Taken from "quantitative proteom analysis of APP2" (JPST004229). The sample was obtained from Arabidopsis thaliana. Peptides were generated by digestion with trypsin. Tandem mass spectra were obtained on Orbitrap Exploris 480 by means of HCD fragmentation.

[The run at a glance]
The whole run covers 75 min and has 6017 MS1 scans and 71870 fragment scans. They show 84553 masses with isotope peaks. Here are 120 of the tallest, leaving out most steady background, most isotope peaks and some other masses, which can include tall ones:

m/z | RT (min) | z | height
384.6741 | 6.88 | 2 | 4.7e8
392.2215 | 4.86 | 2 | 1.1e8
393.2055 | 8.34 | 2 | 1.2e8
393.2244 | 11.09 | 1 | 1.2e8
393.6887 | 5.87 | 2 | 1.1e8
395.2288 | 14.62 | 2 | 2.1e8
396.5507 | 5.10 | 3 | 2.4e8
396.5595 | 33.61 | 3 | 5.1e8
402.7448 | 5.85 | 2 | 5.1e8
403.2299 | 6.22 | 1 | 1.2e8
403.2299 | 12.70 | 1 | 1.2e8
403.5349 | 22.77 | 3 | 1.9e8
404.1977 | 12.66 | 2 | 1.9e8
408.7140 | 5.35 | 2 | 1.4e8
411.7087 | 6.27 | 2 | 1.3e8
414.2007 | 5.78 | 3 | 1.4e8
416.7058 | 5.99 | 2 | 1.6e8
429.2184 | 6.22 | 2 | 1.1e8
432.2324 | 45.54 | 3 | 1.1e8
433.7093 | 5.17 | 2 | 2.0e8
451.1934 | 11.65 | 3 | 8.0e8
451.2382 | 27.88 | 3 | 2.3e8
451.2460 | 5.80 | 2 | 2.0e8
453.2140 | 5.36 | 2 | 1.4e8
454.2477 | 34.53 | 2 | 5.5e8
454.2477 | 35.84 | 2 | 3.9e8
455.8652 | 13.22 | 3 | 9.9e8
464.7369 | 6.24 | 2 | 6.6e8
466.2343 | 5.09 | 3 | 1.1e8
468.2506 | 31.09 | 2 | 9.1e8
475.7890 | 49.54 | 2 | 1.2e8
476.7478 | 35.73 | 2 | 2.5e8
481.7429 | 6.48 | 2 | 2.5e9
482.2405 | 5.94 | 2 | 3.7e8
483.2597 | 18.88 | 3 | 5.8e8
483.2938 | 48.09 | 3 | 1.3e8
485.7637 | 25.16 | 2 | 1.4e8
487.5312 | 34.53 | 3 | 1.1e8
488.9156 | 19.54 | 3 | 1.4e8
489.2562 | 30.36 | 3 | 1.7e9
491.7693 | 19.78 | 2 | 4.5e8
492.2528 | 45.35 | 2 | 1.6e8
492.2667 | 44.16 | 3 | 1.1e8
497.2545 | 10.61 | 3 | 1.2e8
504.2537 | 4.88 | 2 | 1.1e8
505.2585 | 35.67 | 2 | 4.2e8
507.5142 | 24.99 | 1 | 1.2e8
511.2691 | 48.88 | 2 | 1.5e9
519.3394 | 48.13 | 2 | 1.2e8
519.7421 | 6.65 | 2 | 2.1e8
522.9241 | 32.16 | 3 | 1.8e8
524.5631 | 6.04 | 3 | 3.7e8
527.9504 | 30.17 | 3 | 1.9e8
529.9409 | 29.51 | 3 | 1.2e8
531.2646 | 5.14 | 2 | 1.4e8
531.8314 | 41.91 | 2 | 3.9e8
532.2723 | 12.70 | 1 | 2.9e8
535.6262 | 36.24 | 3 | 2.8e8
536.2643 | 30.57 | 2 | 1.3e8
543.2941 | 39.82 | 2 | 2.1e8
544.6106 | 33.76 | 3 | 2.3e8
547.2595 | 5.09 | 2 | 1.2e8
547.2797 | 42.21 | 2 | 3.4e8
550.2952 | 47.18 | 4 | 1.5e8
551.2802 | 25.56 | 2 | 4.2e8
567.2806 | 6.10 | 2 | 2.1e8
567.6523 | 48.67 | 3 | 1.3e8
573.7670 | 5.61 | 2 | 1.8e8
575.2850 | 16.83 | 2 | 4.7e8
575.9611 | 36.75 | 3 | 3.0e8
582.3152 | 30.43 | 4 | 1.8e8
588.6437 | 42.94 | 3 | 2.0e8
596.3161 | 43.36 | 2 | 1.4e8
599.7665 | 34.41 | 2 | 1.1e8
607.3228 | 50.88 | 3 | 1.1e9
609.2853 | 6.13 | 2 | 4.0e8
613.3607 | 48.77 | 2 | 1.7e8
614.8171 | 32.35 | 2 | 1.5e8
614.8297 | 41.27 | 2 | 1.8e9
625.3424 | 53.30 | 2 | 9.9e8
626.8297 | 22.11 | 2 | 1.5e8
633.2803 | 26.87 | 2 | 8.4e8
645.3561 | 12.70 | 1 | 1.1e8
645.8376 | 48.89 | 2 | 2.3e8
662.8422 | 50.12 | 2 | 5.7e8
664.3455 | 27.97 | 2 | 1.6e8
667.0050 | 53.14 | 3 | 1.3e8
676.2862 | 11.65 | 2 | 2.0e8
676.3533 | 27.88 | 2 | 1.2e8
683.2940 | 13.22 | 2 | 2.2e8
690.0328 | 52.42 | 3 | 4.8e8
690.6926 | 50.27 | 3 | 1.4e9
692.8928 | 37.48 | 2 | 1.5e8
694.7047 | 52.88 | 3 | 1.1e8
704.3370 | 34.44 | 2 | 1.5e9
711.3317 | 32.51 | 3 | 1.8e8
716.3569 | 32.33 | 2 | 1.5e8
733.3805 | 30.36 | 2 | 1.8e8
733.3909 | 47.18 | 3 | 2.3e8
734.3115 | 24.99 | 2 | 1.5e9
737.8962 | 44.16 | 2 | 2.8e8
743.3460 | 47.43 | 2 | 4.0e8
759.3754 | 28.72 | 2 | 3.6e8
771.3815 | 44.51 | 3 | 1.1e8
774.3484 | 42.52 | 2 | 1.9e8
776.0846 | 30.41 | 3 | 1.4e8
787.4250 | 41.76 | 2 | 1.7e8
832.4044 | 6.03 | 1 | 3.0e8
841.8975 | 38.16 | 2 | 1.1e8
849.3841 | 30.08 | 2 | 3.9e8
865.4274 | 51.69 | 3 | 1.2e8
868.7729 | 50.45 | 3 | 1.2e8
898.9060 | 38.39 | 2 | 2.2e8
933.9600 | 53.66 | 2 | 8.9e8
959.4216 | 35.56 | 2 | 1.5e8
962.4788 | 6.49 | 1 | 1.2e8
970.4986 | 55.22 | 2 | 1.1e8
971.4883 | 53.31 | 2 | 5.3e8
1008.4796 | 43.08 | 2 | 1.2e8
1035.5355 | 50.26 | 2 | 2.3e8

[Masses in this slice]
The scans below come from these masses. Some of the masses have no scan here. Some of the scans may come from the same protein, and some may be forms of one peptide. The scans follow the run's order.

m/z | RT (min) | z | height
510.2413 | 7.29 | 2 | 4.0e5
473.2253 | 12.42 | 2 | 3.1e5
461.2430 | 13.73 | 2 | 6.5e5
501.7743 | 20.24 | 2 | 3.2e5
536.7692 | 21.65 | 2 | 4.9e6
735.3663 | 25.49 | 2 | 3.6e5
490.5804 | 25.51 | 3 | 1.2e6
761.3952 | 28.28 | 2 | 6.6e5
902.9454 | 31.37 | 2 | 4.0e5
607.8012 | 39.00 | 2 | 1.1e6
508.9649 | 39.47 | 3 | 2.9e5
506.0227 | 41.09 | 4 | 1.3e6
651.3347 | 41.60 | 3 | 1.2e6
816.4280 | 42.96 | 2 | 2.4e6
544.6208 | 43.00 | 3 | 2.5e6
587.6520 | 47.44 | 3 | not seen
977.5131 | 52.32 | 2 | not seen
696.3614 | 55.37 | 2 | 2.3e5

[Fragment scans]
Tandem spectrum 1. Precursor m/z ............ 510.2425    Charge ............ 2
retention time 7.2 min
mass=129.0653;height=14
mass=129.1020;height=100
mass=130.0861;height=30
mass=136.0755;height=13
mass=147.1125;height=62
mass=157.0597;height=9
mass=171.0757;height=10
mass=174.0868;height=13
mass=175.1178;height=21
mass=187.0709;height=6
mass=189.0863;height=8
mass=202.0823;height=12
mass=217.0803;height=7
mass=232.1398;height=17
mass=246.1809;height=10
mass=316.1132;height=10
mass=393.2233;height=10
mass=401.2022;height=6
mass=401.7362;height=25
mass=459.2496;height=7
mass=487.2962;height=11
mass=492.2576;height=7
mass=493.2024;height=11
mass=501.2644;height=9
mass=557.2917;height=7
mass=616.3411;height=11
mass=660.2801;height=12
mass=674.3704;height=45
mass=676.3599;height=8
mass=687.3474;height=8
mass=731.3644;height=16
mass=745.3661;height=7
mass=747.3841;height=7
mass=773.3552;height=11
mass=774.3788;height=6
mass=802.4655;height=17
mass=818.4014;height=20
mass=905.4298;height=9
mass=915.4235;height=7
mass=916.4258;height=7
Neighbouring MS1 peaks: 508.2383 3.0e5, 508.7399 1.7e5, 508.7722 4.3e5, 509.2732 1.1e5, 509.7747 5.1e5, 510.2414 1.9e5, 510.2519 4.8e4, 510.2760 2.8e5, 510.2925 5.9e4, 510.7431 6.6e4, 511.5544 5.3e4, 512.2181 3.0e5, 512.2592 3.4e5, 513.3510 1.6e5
Rank 1: NSSDEALQR
Probability correct: 99%
Source protein: Calcium-transporting ATPase 1 (ACA1, Q37145)
Marked peaks: 175.1178 (y1+), 487.2962 (y4+), 616.3411 (y5+), 731.3644 (y6+), 818.4014 (y7+), 905.4298 (y8+), 202.0823 (b2+), 174.0868 (a2+)

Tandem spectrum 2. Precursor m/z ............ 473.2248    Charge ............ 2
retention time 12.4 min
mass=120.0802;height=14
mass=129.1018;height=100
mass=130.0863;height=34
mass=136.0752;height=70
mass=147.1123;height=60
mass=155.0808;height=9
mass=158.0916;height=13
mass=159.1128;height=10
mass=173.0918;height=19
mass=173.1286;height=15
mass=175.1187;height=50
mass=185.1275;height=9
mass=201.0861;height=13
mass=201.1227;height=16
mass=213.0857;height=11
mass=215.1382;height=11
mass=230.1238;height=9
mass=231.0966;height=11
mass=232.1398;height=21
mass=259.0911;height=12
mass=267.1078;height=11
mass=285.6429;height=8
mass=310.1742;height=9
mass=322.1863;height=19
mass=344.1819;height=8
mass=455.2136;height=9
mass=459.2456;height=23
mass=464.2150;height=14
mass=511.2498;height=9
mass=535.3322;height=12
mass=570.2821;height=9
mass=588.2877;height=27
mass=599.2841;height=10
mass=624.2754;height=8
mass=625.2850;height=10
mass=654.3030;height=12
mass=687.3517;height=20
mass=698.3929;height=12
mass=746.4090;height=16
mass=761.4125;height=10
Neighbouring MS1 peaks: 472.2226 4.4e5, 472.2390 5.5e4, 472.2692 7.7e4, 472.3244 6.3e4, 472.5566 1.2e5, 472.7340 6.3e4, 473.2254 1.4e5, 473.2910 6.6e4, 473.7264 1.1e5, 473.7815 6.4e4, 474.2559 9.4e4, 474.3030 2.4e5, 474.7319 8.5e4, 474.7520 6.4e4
Rank 1: EEVEHFR
Probability correct: 98%
Source protein: Transmembrane 9 superfamily member 3 (TMN3, Q9ZPS7)
Marked peaks: 175.1187 (y1+), 322.1863 (y2+), 459.2456 (y3+), 588.2877 (y4+), 687.3517 (y5+), 344.1819 (y5++), 259.0911 (b2+), 158.0916 (y1-NH3+), 570.2821 (y4-H2O+), 285.6429 (y4-H2O++), 231.0966 (a2+), 464.2150 (precursor-H2O++), 120.0802 (imm. F)

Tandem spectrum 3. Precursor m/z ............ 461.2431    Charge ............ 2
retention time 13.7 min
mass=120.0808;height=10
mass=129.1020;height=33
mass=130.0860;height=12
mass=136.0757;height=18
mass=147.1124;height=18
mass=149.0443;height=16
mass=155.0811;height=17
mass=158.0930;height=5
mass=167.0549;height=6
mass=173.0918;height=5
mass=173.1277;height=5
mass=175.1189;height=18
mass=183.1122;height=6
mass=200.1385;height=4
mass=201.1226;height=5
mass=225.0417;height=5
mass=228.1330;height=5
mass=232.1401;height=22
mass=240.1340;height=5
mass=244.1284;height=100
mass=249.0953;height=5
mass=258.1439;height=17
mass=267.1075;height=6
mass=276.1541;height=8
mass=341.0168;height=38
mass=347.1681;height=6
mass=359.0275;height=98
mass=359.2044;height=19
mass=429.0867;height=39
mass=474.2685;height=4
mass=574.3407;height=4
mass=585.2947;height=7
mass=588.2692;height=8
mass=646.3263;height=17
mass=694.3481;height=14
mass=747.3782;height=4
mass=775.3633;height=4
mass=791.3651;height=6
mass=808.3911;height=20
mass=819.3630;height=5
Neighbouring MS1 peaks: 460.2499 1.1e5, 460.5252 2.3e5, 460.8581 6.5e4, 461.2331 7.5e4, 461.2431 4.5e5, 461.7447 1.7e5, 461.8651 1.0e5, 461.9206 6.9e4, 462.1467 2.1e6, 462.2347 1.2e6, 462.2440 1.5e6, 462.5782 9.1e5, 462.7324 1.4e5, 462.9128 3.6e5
Rank 1: LNFRDEK
Probability correct: 90%
Source protein: Transmembrane 9 superfamily member 3 (TMN3, Q9ZPS7) (or a close relative)
Marked peaks: 147.1124 (y1+), 276.1541 (y2+), 694.3481 (y5+), 808.3911 (y6+), 228.1330 (b2+), 646.3263 (b5+), 775.3633 (b6+), 129.1020 (y1-H2O+), 130.0860 (y1-NH3+), 258.1439 (y2-H2O+), 791.3651 (y6-NH3+), 200.1385 (a2+), 747.3782 (a6+), 120.0808 (imm. F)

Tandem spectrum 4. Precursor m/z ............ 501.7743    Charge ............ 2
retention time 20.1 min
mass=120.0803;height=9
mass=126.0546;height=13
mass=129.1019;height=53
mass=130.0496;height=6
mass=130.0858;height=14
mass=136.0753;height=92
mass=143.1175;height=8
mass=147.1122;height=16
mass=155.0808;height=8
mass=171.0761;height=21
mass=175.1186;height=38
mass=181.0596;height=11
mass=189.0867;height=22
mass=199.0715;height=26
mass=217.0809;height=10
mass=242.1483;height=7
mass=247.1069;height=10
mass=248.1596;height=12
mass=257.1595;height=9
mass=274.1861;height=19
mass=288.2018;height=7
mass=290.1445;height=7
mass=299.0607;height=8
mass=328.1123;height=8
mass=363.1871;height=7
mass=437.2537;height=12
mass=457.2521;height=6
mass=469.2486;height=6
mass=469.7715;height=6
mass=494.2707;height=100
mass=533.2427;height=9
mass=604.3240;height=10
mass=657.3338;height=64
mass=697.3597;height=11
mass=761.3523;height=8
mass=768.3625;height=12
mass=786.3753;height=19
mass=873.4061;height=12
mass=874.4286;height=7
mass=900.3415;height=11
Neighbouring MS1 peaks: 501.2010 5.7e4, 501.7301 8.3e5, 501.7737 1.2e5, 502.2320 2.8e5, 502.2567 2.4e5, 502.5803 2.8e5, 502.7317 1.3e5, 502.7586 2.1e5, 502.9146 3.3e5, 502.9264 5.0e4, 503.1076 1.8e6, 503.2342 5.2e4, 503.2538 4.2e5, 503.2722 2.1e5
Rank 1: KIDIPNM[+15.9949]R
Probability correct: 90%
Source protein: hypothetical protein (AT9943_LOCUS7709, A0A7G2EB68)
Marked peaks: 175.1186 (y1+), 533.2427 (y4+), 761.3523 (y6+), 874.4286 (y7+), 469.2486 (y4-CH4SO+), 697.3597 (y6-CH4SO+), 469.7715 (precursor-CH4SO++)
Further peaks fit a co-eluting peptide: ESEYGYVR [z=2] - 217.0809 (b2+), 274.1861 (y2+), 437.2537 (y3+), 494.2707 (y4+), 657.3338 (y5+), 786.3753 (y6+), 873.4061 (y7+)

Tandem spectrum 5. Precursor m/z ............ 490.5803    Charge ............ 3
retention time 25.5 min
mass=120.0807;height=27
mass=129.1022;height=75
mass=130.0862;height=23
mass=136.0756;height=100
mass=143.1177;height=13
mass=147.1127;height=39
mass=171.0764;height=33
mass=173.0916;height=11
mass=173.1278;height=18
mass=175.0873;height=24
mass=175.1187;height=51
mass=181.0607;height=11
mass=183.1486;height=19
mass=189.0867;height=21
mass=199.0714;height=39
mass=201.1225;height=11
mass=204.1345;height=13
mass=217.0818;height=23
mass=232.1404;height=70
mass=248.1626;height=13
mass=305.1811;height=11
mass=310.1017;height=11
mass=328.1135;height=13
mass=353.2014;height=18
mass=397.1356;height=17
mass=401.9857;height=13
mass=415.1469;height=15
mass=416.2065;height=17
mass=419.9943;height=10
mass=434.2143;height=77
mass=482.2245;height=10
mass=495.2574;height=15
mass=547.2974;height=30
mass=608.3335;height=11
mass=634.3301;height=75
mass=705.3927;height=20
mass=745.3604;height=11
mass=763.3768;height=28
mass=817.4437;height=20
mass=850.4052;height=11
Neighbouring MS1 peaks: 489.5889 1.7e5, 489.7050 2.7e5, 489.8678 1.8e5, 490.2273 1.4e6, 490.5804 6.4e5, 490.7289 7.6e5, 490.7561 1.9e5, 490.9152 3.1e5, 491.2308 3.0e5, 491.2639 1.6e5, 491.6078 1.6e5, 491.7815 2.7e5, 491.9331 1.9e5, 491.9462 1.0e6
Rank 1: YKDGDSVPLYANK
Probability correct: 90%
Source protein: Transmembrane 9 superfamily member 3 (TMN3, Q9ZPS7)
Marked peaks: 147.1127 (y1+), 495.2574 (y4+), 608.3335 (y5+), 705.3927 (y6+), 353.2014 (y6++), 129.1022 (y1-H2O+), 130.0862 (y1-NH3+), 136.0756 (imm. Y)

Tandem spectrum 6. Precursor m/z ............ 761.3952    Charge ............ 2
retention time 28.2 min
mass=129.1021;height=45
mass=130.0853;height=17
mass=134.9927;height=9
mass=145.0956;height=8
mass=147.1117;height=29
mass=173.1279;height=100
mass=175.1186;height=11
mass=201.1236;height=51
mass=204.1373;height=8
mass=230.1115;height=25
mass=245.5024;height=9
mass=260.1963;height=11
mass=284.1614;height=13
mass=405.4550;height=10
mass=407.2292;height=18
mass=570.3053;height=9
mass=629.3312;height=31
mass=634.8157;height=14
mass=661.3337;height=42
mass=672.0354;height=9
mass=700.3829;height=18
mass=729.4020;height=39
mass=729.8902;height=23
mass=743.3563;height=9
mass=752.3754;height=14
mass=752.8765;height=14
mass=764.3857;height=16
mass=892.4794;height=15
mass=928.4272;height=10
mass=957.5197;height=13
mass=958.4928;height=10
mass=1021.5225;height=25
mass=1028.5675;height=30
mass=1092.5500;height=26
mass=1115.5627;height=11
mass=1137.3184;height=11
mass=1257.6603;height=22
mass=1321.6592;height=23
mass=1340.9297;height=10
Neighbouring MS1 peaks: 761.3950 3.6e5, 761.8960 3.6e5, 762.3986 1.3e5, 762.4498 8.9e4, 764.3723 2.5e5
Rank 1: TVTQAEKLDEM[+15.9949]LK
Probability correct: 99%
Source protein: Adenylate kinase 4 (ADK1, O82514)
Marked peaks: 147.1117 (y1+), 260.1963 (y2+), 407.2292 (y3+), 764.3857 (y6+), 892.4794 (y7+), 1021.5225 (y8+), 1092.5500 (y9+), 1321.6592 (y11+), 661.3337 (y11++), 201.1236 (b2+), 1115.5627 (b10+), 129.1021 (y1-H2O+), 130.0853 (y1-NH3+), 700.3829 (y6-CH4SO+), 957.5197 (y8-CH4SO+), 1257.6603 (y11-CH4SO+), 284.1614 (b3-H2O+), 173.1279 (a2+), 752.3754 (precursor-H2O++), 752.8765 (precursor-NH3++), 230.1115 (internal TQ)

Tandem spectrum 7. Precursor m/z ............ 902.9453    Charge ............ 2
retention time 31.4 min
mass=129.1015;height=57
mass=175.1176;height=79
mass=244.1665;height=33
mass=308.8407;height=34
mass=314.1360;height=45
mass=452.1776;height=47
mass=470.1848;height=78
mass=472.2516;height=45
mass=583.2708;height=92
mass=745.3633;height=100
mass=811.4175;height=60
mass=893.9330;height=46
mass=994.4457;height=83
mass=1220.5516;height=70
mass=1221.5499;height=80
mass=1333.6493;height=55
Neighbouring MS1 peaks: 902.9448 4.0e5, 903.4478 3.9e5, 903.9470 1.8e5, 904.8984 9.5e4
Rank 1: LSDRLPEPYSNESAAR
Probability correct: 90%
Source protein: Cytochrome c1 2, heme protein, mitochondrial (CYC1-2, Q9FKS5)
Marked peaks: 175.1176 (y1+), 994.4457 (y9+), 1220.5516 (y11+), 1333.6493 (y12+), 745.3633 (y13++), 472.2516 (b4+), 811.4175 (b7+), 893.9330 (precursor-H2O++), 1221.5499 (y11+ iso1)

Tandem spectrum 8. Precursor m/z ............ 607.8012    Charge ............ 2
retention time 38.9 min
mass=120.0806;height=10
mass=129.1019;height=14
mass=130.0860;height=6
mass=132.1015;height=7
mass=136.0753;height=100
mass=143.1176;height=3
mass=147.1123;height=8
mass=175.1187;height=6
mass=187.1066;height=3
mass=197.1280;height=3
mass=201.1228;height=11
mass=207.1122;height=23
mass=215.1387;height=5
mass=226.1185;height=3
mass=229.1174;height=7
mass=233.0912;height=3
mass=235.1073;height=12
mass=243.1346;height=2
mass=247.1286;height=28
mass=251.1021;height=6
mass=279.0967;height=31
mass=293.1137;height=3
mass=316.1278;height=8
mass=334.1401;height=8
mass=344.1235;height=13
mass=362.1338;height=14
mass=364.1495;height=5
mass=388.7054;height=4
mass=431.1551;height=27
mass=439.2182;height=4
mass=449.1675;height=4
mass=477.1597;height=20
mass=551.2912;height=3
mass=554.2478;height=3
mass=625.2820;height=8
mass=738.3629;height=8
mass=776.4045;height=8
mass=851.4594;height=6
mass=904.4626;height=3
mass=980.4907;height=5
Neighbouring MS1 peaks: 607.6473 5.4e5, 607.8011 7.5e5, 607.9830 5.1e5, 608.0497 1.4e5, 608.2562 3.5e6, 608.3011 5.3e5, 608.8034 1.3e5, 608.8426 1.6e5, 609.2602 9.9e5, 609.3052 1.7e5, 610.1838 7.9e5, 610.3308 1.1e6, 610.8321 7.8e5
Rank 1: AYEIIADYEK
Probability correct: 99%
Source protein: Haloacid dehalogenase-like hydrolase domain-containing protein At2g33255 (At2g33255, Q8RYE9)
Marked peaks: 147.1123 (y1+), 439.2182 (y3+), 554.2478 (y4+), 625.2820 (y5+), 738.3629 (y6+), 980.4907 (y8+), 235.1073 (b2+), 364.1495 (b3+), 129.1019 (y1-H2O+), 130.0860 (y1-NH3+), 207.1122 (a2+), 215.1387 (internal EI-CO), 243.1346 (internal EI), 251.1021 (internal DY-CO), 279.0967 (internal DY), 293.1137 (internal YE), 136.0753 (imm. Y)

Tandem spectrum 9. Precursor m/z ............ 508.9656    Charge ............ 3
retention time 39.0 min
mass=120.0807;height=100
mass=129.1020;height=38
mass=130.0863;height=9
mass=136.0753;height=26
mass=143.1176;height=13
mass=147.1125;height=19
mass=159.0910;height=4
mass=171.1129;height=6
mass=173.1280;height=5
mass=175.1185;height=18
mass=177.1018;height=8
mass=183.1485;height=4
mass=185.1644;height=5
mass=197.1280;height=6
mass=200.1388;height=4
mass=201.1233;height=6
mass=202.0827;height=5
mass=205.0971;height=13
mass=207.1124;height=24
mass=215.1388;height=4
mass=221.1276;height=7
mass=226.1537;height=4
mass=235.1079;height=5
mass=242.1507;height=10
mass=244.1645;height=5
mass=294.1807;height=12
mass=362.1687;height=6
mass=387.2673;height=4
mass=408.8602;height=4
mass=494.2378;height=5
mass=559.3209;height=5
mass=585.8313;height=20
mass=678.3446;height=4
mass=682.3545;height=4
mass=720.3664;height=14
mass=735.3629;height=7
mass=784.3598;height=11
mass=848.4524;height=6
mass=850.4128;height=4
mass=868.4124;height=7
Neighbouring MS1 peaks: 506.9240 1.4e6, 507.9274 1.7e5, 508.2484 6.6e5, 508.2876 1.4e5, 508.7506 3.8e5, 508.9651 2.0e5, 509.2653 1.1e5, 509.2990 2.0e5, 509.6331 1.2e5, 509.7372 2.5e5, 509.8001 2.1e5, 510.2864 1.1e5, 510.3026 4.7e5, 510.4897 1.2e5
Rank 1: AGLIPPKPM[+31.9898]VVVGSK
Probability correct: 40%
Source protein: Small ribosomal subunit protein bS16cy (RPS16-1, O65686), if the peptide is right
Marked peaks: 147.1125 (y1+), 848.4524 (y8+), 585.8313 (y11++), 242.1507 (b3+), 129.1020 (y1-H2O+), 130.0863 (y1-NH3+), 559.3209 (b11-H2O++)

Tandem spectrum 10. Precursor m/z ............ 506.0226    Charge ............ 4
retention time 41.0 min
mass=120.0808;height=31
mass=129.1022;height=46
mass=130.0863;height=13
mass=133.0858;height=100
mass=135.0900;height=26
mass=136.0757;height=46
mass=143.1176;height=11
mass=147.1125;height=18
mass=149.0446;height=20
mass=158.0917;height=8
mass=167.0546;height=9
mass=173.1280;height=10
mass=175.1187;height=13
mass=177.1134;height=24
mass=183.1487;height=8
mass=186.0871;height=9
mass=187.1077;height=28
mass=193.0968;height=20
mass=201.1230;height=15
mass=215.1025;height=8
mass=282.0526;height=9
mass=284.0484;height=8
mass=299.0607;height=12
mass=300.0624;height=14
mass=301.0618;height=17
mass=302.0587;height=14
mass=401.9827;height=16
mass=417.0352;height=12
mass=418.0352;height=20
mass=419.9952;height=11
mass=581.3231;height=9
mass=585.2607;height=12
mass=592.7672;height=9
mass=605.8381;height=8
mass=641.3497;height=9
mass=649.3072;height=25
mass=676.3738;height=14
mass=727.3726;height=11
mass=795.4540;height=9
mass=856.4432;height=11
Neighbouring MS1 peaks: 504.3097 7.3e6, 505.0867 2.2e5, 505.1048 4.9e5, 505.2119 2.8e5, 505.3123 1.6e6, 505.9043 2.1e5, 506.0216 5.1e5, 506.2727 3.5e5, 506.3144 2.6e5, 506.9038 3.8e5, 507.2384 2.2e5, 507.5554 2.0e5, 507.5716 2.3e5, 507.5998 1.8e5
Rank 1: VNNAGVANALIQHEW[+3.9949]RPK
Probability correct: 35%
Source protein: Mitochondrial outer membrane protein porin 3 (VDAC3, Q9SMX3), if the peptide is right
Marked peaks: 147.1125 (y1+), 856.4432 (y6+), 605.8381 (y9++), 641.3497 (y10++), 129.1022 (y1-H2O+), 130.0863 (y1-NH3+)

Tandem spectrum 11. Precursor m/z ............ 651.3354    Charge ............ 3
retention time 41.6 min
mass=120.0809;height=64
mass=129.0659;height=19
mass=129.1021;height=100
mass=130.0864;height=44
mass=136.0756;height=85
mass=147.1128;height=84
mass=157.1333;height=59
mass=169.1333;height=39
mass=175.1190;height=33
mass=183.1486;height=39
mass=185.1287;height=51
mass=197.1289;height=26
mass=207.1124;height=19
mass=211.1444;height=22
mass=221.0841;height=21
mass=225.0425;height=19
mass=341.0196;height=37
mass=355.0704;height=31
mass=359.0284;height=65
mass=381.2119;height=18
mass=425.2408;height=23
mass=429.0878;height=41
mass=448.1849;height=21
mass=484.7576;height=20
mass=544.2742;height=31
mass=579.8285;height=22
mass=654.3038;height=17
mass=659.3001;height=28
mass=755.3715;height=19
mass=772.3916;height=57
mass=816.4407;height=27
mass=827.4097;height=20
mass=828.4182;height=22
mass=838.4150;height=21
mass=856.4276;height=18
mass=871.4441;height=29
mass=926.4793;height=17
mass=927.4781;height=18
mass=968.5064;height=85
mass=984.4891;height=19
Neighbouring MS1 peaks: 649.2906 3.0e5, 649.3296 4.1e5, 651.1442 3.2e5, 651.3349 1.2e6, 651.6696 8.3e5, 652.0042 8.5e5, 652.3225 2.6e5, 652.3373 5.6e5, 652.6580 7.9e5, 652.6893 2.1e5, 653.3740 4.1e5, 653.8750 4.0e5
Rank 1: LAAFHSQTQPVIDYYAK
Probability correct: 99%
Source protein: Adenylate kinase 4 (ADK1, O82514)
Marked peaks: 147.1128 (y1+), 381.2119 (y3+), 544.2742 (y4+), 659.3001 (y5+), 772.3916 (y6+), 871.4441 (y7+), 968.5064 (y8+), 484.7576 (y8++), 185.1287 (b2+), 755.3715 (b7+), 856.4276 (b8+), 984.4891 (b9+), 129.1021 (y1-H2O+), 130.0864 (y1-NH3+), 838.4150 (b8-H2O+), 157.1333 (a2+), 169.1333 (internal PV-CO), 197.1289 (internal PV), 425.2408 (internal PVID), 120.0809 (imm. F), 136.0756 (imm. Y)

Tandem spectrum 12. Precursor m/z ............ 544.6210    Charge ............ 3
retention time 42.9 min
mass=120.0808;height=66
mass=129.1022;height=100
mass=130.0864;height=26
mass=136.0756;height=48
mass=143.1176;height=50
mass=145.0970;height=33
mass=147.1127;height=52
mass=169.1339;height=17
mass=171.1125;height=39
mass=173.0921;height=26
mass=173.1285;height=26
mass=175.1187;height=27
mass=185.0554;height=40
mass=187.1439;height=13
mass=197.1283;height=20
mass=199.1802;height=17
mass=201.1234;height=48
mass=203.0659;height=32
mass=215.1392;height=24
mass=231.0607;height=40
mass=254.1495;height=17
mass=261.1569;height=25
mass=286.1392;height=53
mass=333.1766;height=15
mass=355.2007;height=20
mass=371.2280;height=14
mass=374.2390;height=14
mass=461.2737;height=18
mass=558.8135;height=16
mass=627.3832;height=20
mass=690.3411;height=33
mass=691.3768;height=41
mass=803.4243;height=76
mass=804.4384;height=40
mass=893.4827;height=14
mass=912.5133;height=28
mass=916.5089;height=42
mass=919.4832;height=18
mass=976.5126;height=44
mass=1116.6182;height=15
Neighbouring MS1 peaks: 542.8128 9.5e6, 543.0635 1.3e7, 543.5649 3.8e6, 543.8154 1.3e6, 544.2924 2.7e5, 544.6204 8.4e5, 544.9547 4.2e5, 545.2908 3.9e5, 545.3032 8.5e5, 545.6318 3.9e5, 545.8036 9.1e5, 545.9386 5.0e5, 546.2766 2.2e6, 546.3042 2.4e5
Rank 1: DDLTASLILNDKGEK
Probability correct: 99%
Source protein: Mitochondrial outer membrane protein porin 3 (VDAC3, Q9SMX3)
Marked peaks: 147.1127 (y1+), 333.1766 (y3+), 461.2737 (y4+), 690.3411 (y6+), 803.4243 (y7+), 916.5089 (y8+), 1116.6182 (y10+), 558.8135 (y10++), 231.0607 (b2+), 129.1022 (y1-H2O+), 130.0864 (y1-NH3+), 203.0659 (a2+)
Further peaks fit a co-eluting peptide: LGDIM[+15.9949]GLLNK [z=2] - 171.1125 (b2+), 261.1569 (y2+), 286.1392 (b3+), 374.2390 (y3+), 691.3768 (y6+), 976.5126 (y9+)

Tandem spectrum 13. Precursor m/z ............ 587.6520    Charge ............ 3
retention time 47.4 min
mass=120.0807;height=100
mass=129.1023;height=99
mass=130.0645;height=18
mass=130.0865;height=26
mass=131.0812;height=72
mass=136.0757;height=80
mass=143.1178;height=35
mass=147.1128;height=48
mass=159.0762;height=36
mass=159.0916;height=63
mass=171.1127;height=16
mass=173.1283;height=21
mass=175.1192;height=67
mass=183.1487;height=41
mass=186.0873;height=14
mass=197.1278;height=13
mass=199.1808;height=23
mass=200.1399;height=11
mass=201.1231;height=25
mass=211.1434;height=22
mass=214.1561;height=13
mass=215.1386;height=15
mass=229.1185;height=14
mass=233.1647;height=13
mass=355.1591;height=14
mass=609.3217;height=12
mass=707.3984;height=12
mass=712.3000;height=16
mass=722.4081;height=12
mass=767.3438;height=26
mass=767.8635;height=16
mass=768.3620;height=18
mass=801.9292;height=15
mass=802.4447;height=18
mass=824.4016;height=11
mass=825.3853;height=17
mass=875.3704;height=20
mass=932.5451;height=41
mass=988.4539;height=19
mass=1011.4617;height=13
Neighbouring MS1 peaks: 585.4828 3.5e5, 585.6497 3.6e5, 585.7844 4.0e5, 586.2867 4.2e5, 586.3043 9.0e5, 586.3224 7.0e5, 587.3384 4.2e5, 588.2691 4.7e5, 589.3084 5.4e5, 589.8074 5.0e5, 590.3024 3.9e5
Rank 1: SAEENGLKPILFDSLK
Probability correct: 90%
Source protein: Inositol 1,3,4-trisphosphate 5/6-kinase 4 (ITPK4, O80568)
Marked peaks: 147.1128 (y1+), 609.3217 (y5+), 722.4081 (y6+), 932.5451 (y8+), 159.0762 (b2+), 129.1023 (y1-H2O+), 130.0865 (y1-NH3+), 131.0812 (a2+), 120.0807 (imm. F)

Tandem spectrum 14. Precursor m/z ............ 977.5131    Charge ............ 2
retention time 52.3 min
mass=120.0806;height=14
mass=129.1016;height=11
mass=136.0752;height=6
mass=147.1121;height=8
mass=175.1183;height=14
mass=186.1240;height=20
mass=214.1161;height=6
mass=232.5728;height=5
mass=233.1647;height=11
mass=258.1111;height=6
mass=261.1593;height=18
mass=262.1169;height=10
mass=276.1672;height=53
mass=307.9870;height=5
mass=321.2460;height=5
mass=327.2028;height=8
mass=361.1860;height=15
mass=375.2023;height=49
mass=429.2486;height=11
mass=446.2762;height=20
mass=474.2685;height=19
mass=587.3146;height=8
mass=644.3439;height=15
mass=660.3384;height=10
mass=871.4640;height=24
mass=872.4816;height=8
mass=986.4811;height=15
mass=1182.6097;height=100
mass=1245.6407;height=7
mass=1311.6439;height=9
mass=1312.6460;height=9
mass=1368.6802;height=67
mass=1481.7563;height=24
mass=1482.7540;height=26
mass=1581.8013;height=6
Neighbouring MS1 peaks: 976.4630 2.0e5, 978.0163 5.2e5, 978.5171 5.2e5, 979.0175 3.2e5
Rank 1: unassigned

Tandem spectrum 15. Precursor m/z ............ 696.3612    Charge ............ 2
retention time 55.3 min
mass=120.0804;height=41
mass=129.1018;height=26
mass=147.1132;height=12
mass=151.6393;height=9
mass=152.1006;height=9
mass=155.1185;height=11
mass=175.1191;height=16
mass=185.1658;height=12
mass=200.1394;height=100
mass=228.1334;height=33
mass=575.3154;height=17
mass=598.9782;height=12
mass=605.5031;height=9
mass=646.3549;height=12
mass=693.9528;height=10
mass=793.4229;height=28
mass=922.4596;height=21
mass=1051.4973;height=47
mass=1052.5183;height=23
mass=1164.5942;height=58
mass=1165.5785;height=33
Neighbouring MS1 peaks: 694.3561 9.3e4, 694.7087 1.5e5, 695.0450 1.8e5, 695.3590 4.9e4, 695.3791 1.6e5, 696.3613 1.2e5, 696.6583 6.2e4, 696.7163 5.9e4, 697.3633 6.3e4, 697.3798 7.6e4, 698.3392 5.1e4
Rank 1: NIIEEFASEALR
Probability correct: 99%
Source protein: Calcium-transporting ATPase 1 (ACA1, Q37145)
Marked peaks: 175.1191 (y1+), 575.3154 (y5+), 646.3549 (y6+), 793.4229 (y7+), 922.4596 (y8+), 1051.4973 (y9+), 1164.5942 (y10+), 228.1334 (b2+), 200.1394 (a2+), 120.0804 (imm. F)

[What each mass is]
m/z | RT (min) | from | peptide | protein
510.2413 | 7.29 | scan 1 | NSSDEALQR | ACA1
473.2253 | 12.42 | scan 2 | EEVEHFR | TMN3
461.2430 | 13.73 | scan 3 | LNFRDEK | TMN3 (or a close relative)
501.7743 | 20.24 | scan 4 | KIDIPNM[+15.9949]R | hypothetical protein (A0A7G2EB68)
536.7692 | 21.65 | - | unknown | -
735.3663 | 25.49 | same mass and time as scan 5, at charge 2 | YKDGDSVPLYANK | TMN3
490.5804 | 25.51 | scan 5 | YKDGDSVPLYANK | TMN3
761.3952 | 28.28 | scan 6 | TVTQAEKLDEM[+15.9949]LK | ADK1
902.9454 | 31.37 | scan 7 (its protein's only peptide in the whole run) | LSDRLPEPYSNESAAR | CYC1-2 (rests on one peptide)
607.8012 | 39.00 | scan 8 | AYEIIADYEK | At2g33255
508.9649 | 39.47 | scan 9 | AGLIPPKPM[+31.9898]VVVGSK (only a guess) | RPS16-1, if the peptide is right
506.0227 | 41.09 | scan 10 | VNNAGVANALIQHEW[+3.9949]RPK (only a guess) | VDAC3, if the peptide is right
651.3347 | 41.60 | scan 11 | LAAFHSQTQPVIDYYAK | ADK1
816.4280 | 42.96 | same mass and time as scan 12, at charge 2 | DDLTASLILNDKGEK | VDAC3
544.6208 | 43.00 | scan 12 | DDLTASLILNDKGEK | VDAC3
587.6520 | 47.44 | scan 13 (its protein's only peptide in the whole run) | SAEENGLKPILFDSLK | ITPK4 (rests on one peptide)
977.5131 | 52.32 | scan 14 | unknown | -
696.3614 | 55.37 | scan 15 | NIIEEFASEALR | ACA1

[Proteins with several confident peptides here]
- Scans 1 and 15: 2 peptides of Calcium-transporting ATPase 1 (ACA1, Q37145). These scans cover residues 16-24 and 614-625 of its 1020 residues.
- Scans 2, 3 and 5: 3 peptides of Transmembrane 9 superfamily member 3 (TMN3, Q9ZPS7). These scans cover residues 31-43, 90-96 and 109-115 of its 592 residues. 1 of the peptides could also come from a close relative.
- Scans 6 and 11: 2 peptides of Adenylate kinase 4 (ADK1, O82514). These scans cover residues 122-134 and 205-221 of its 246 residues.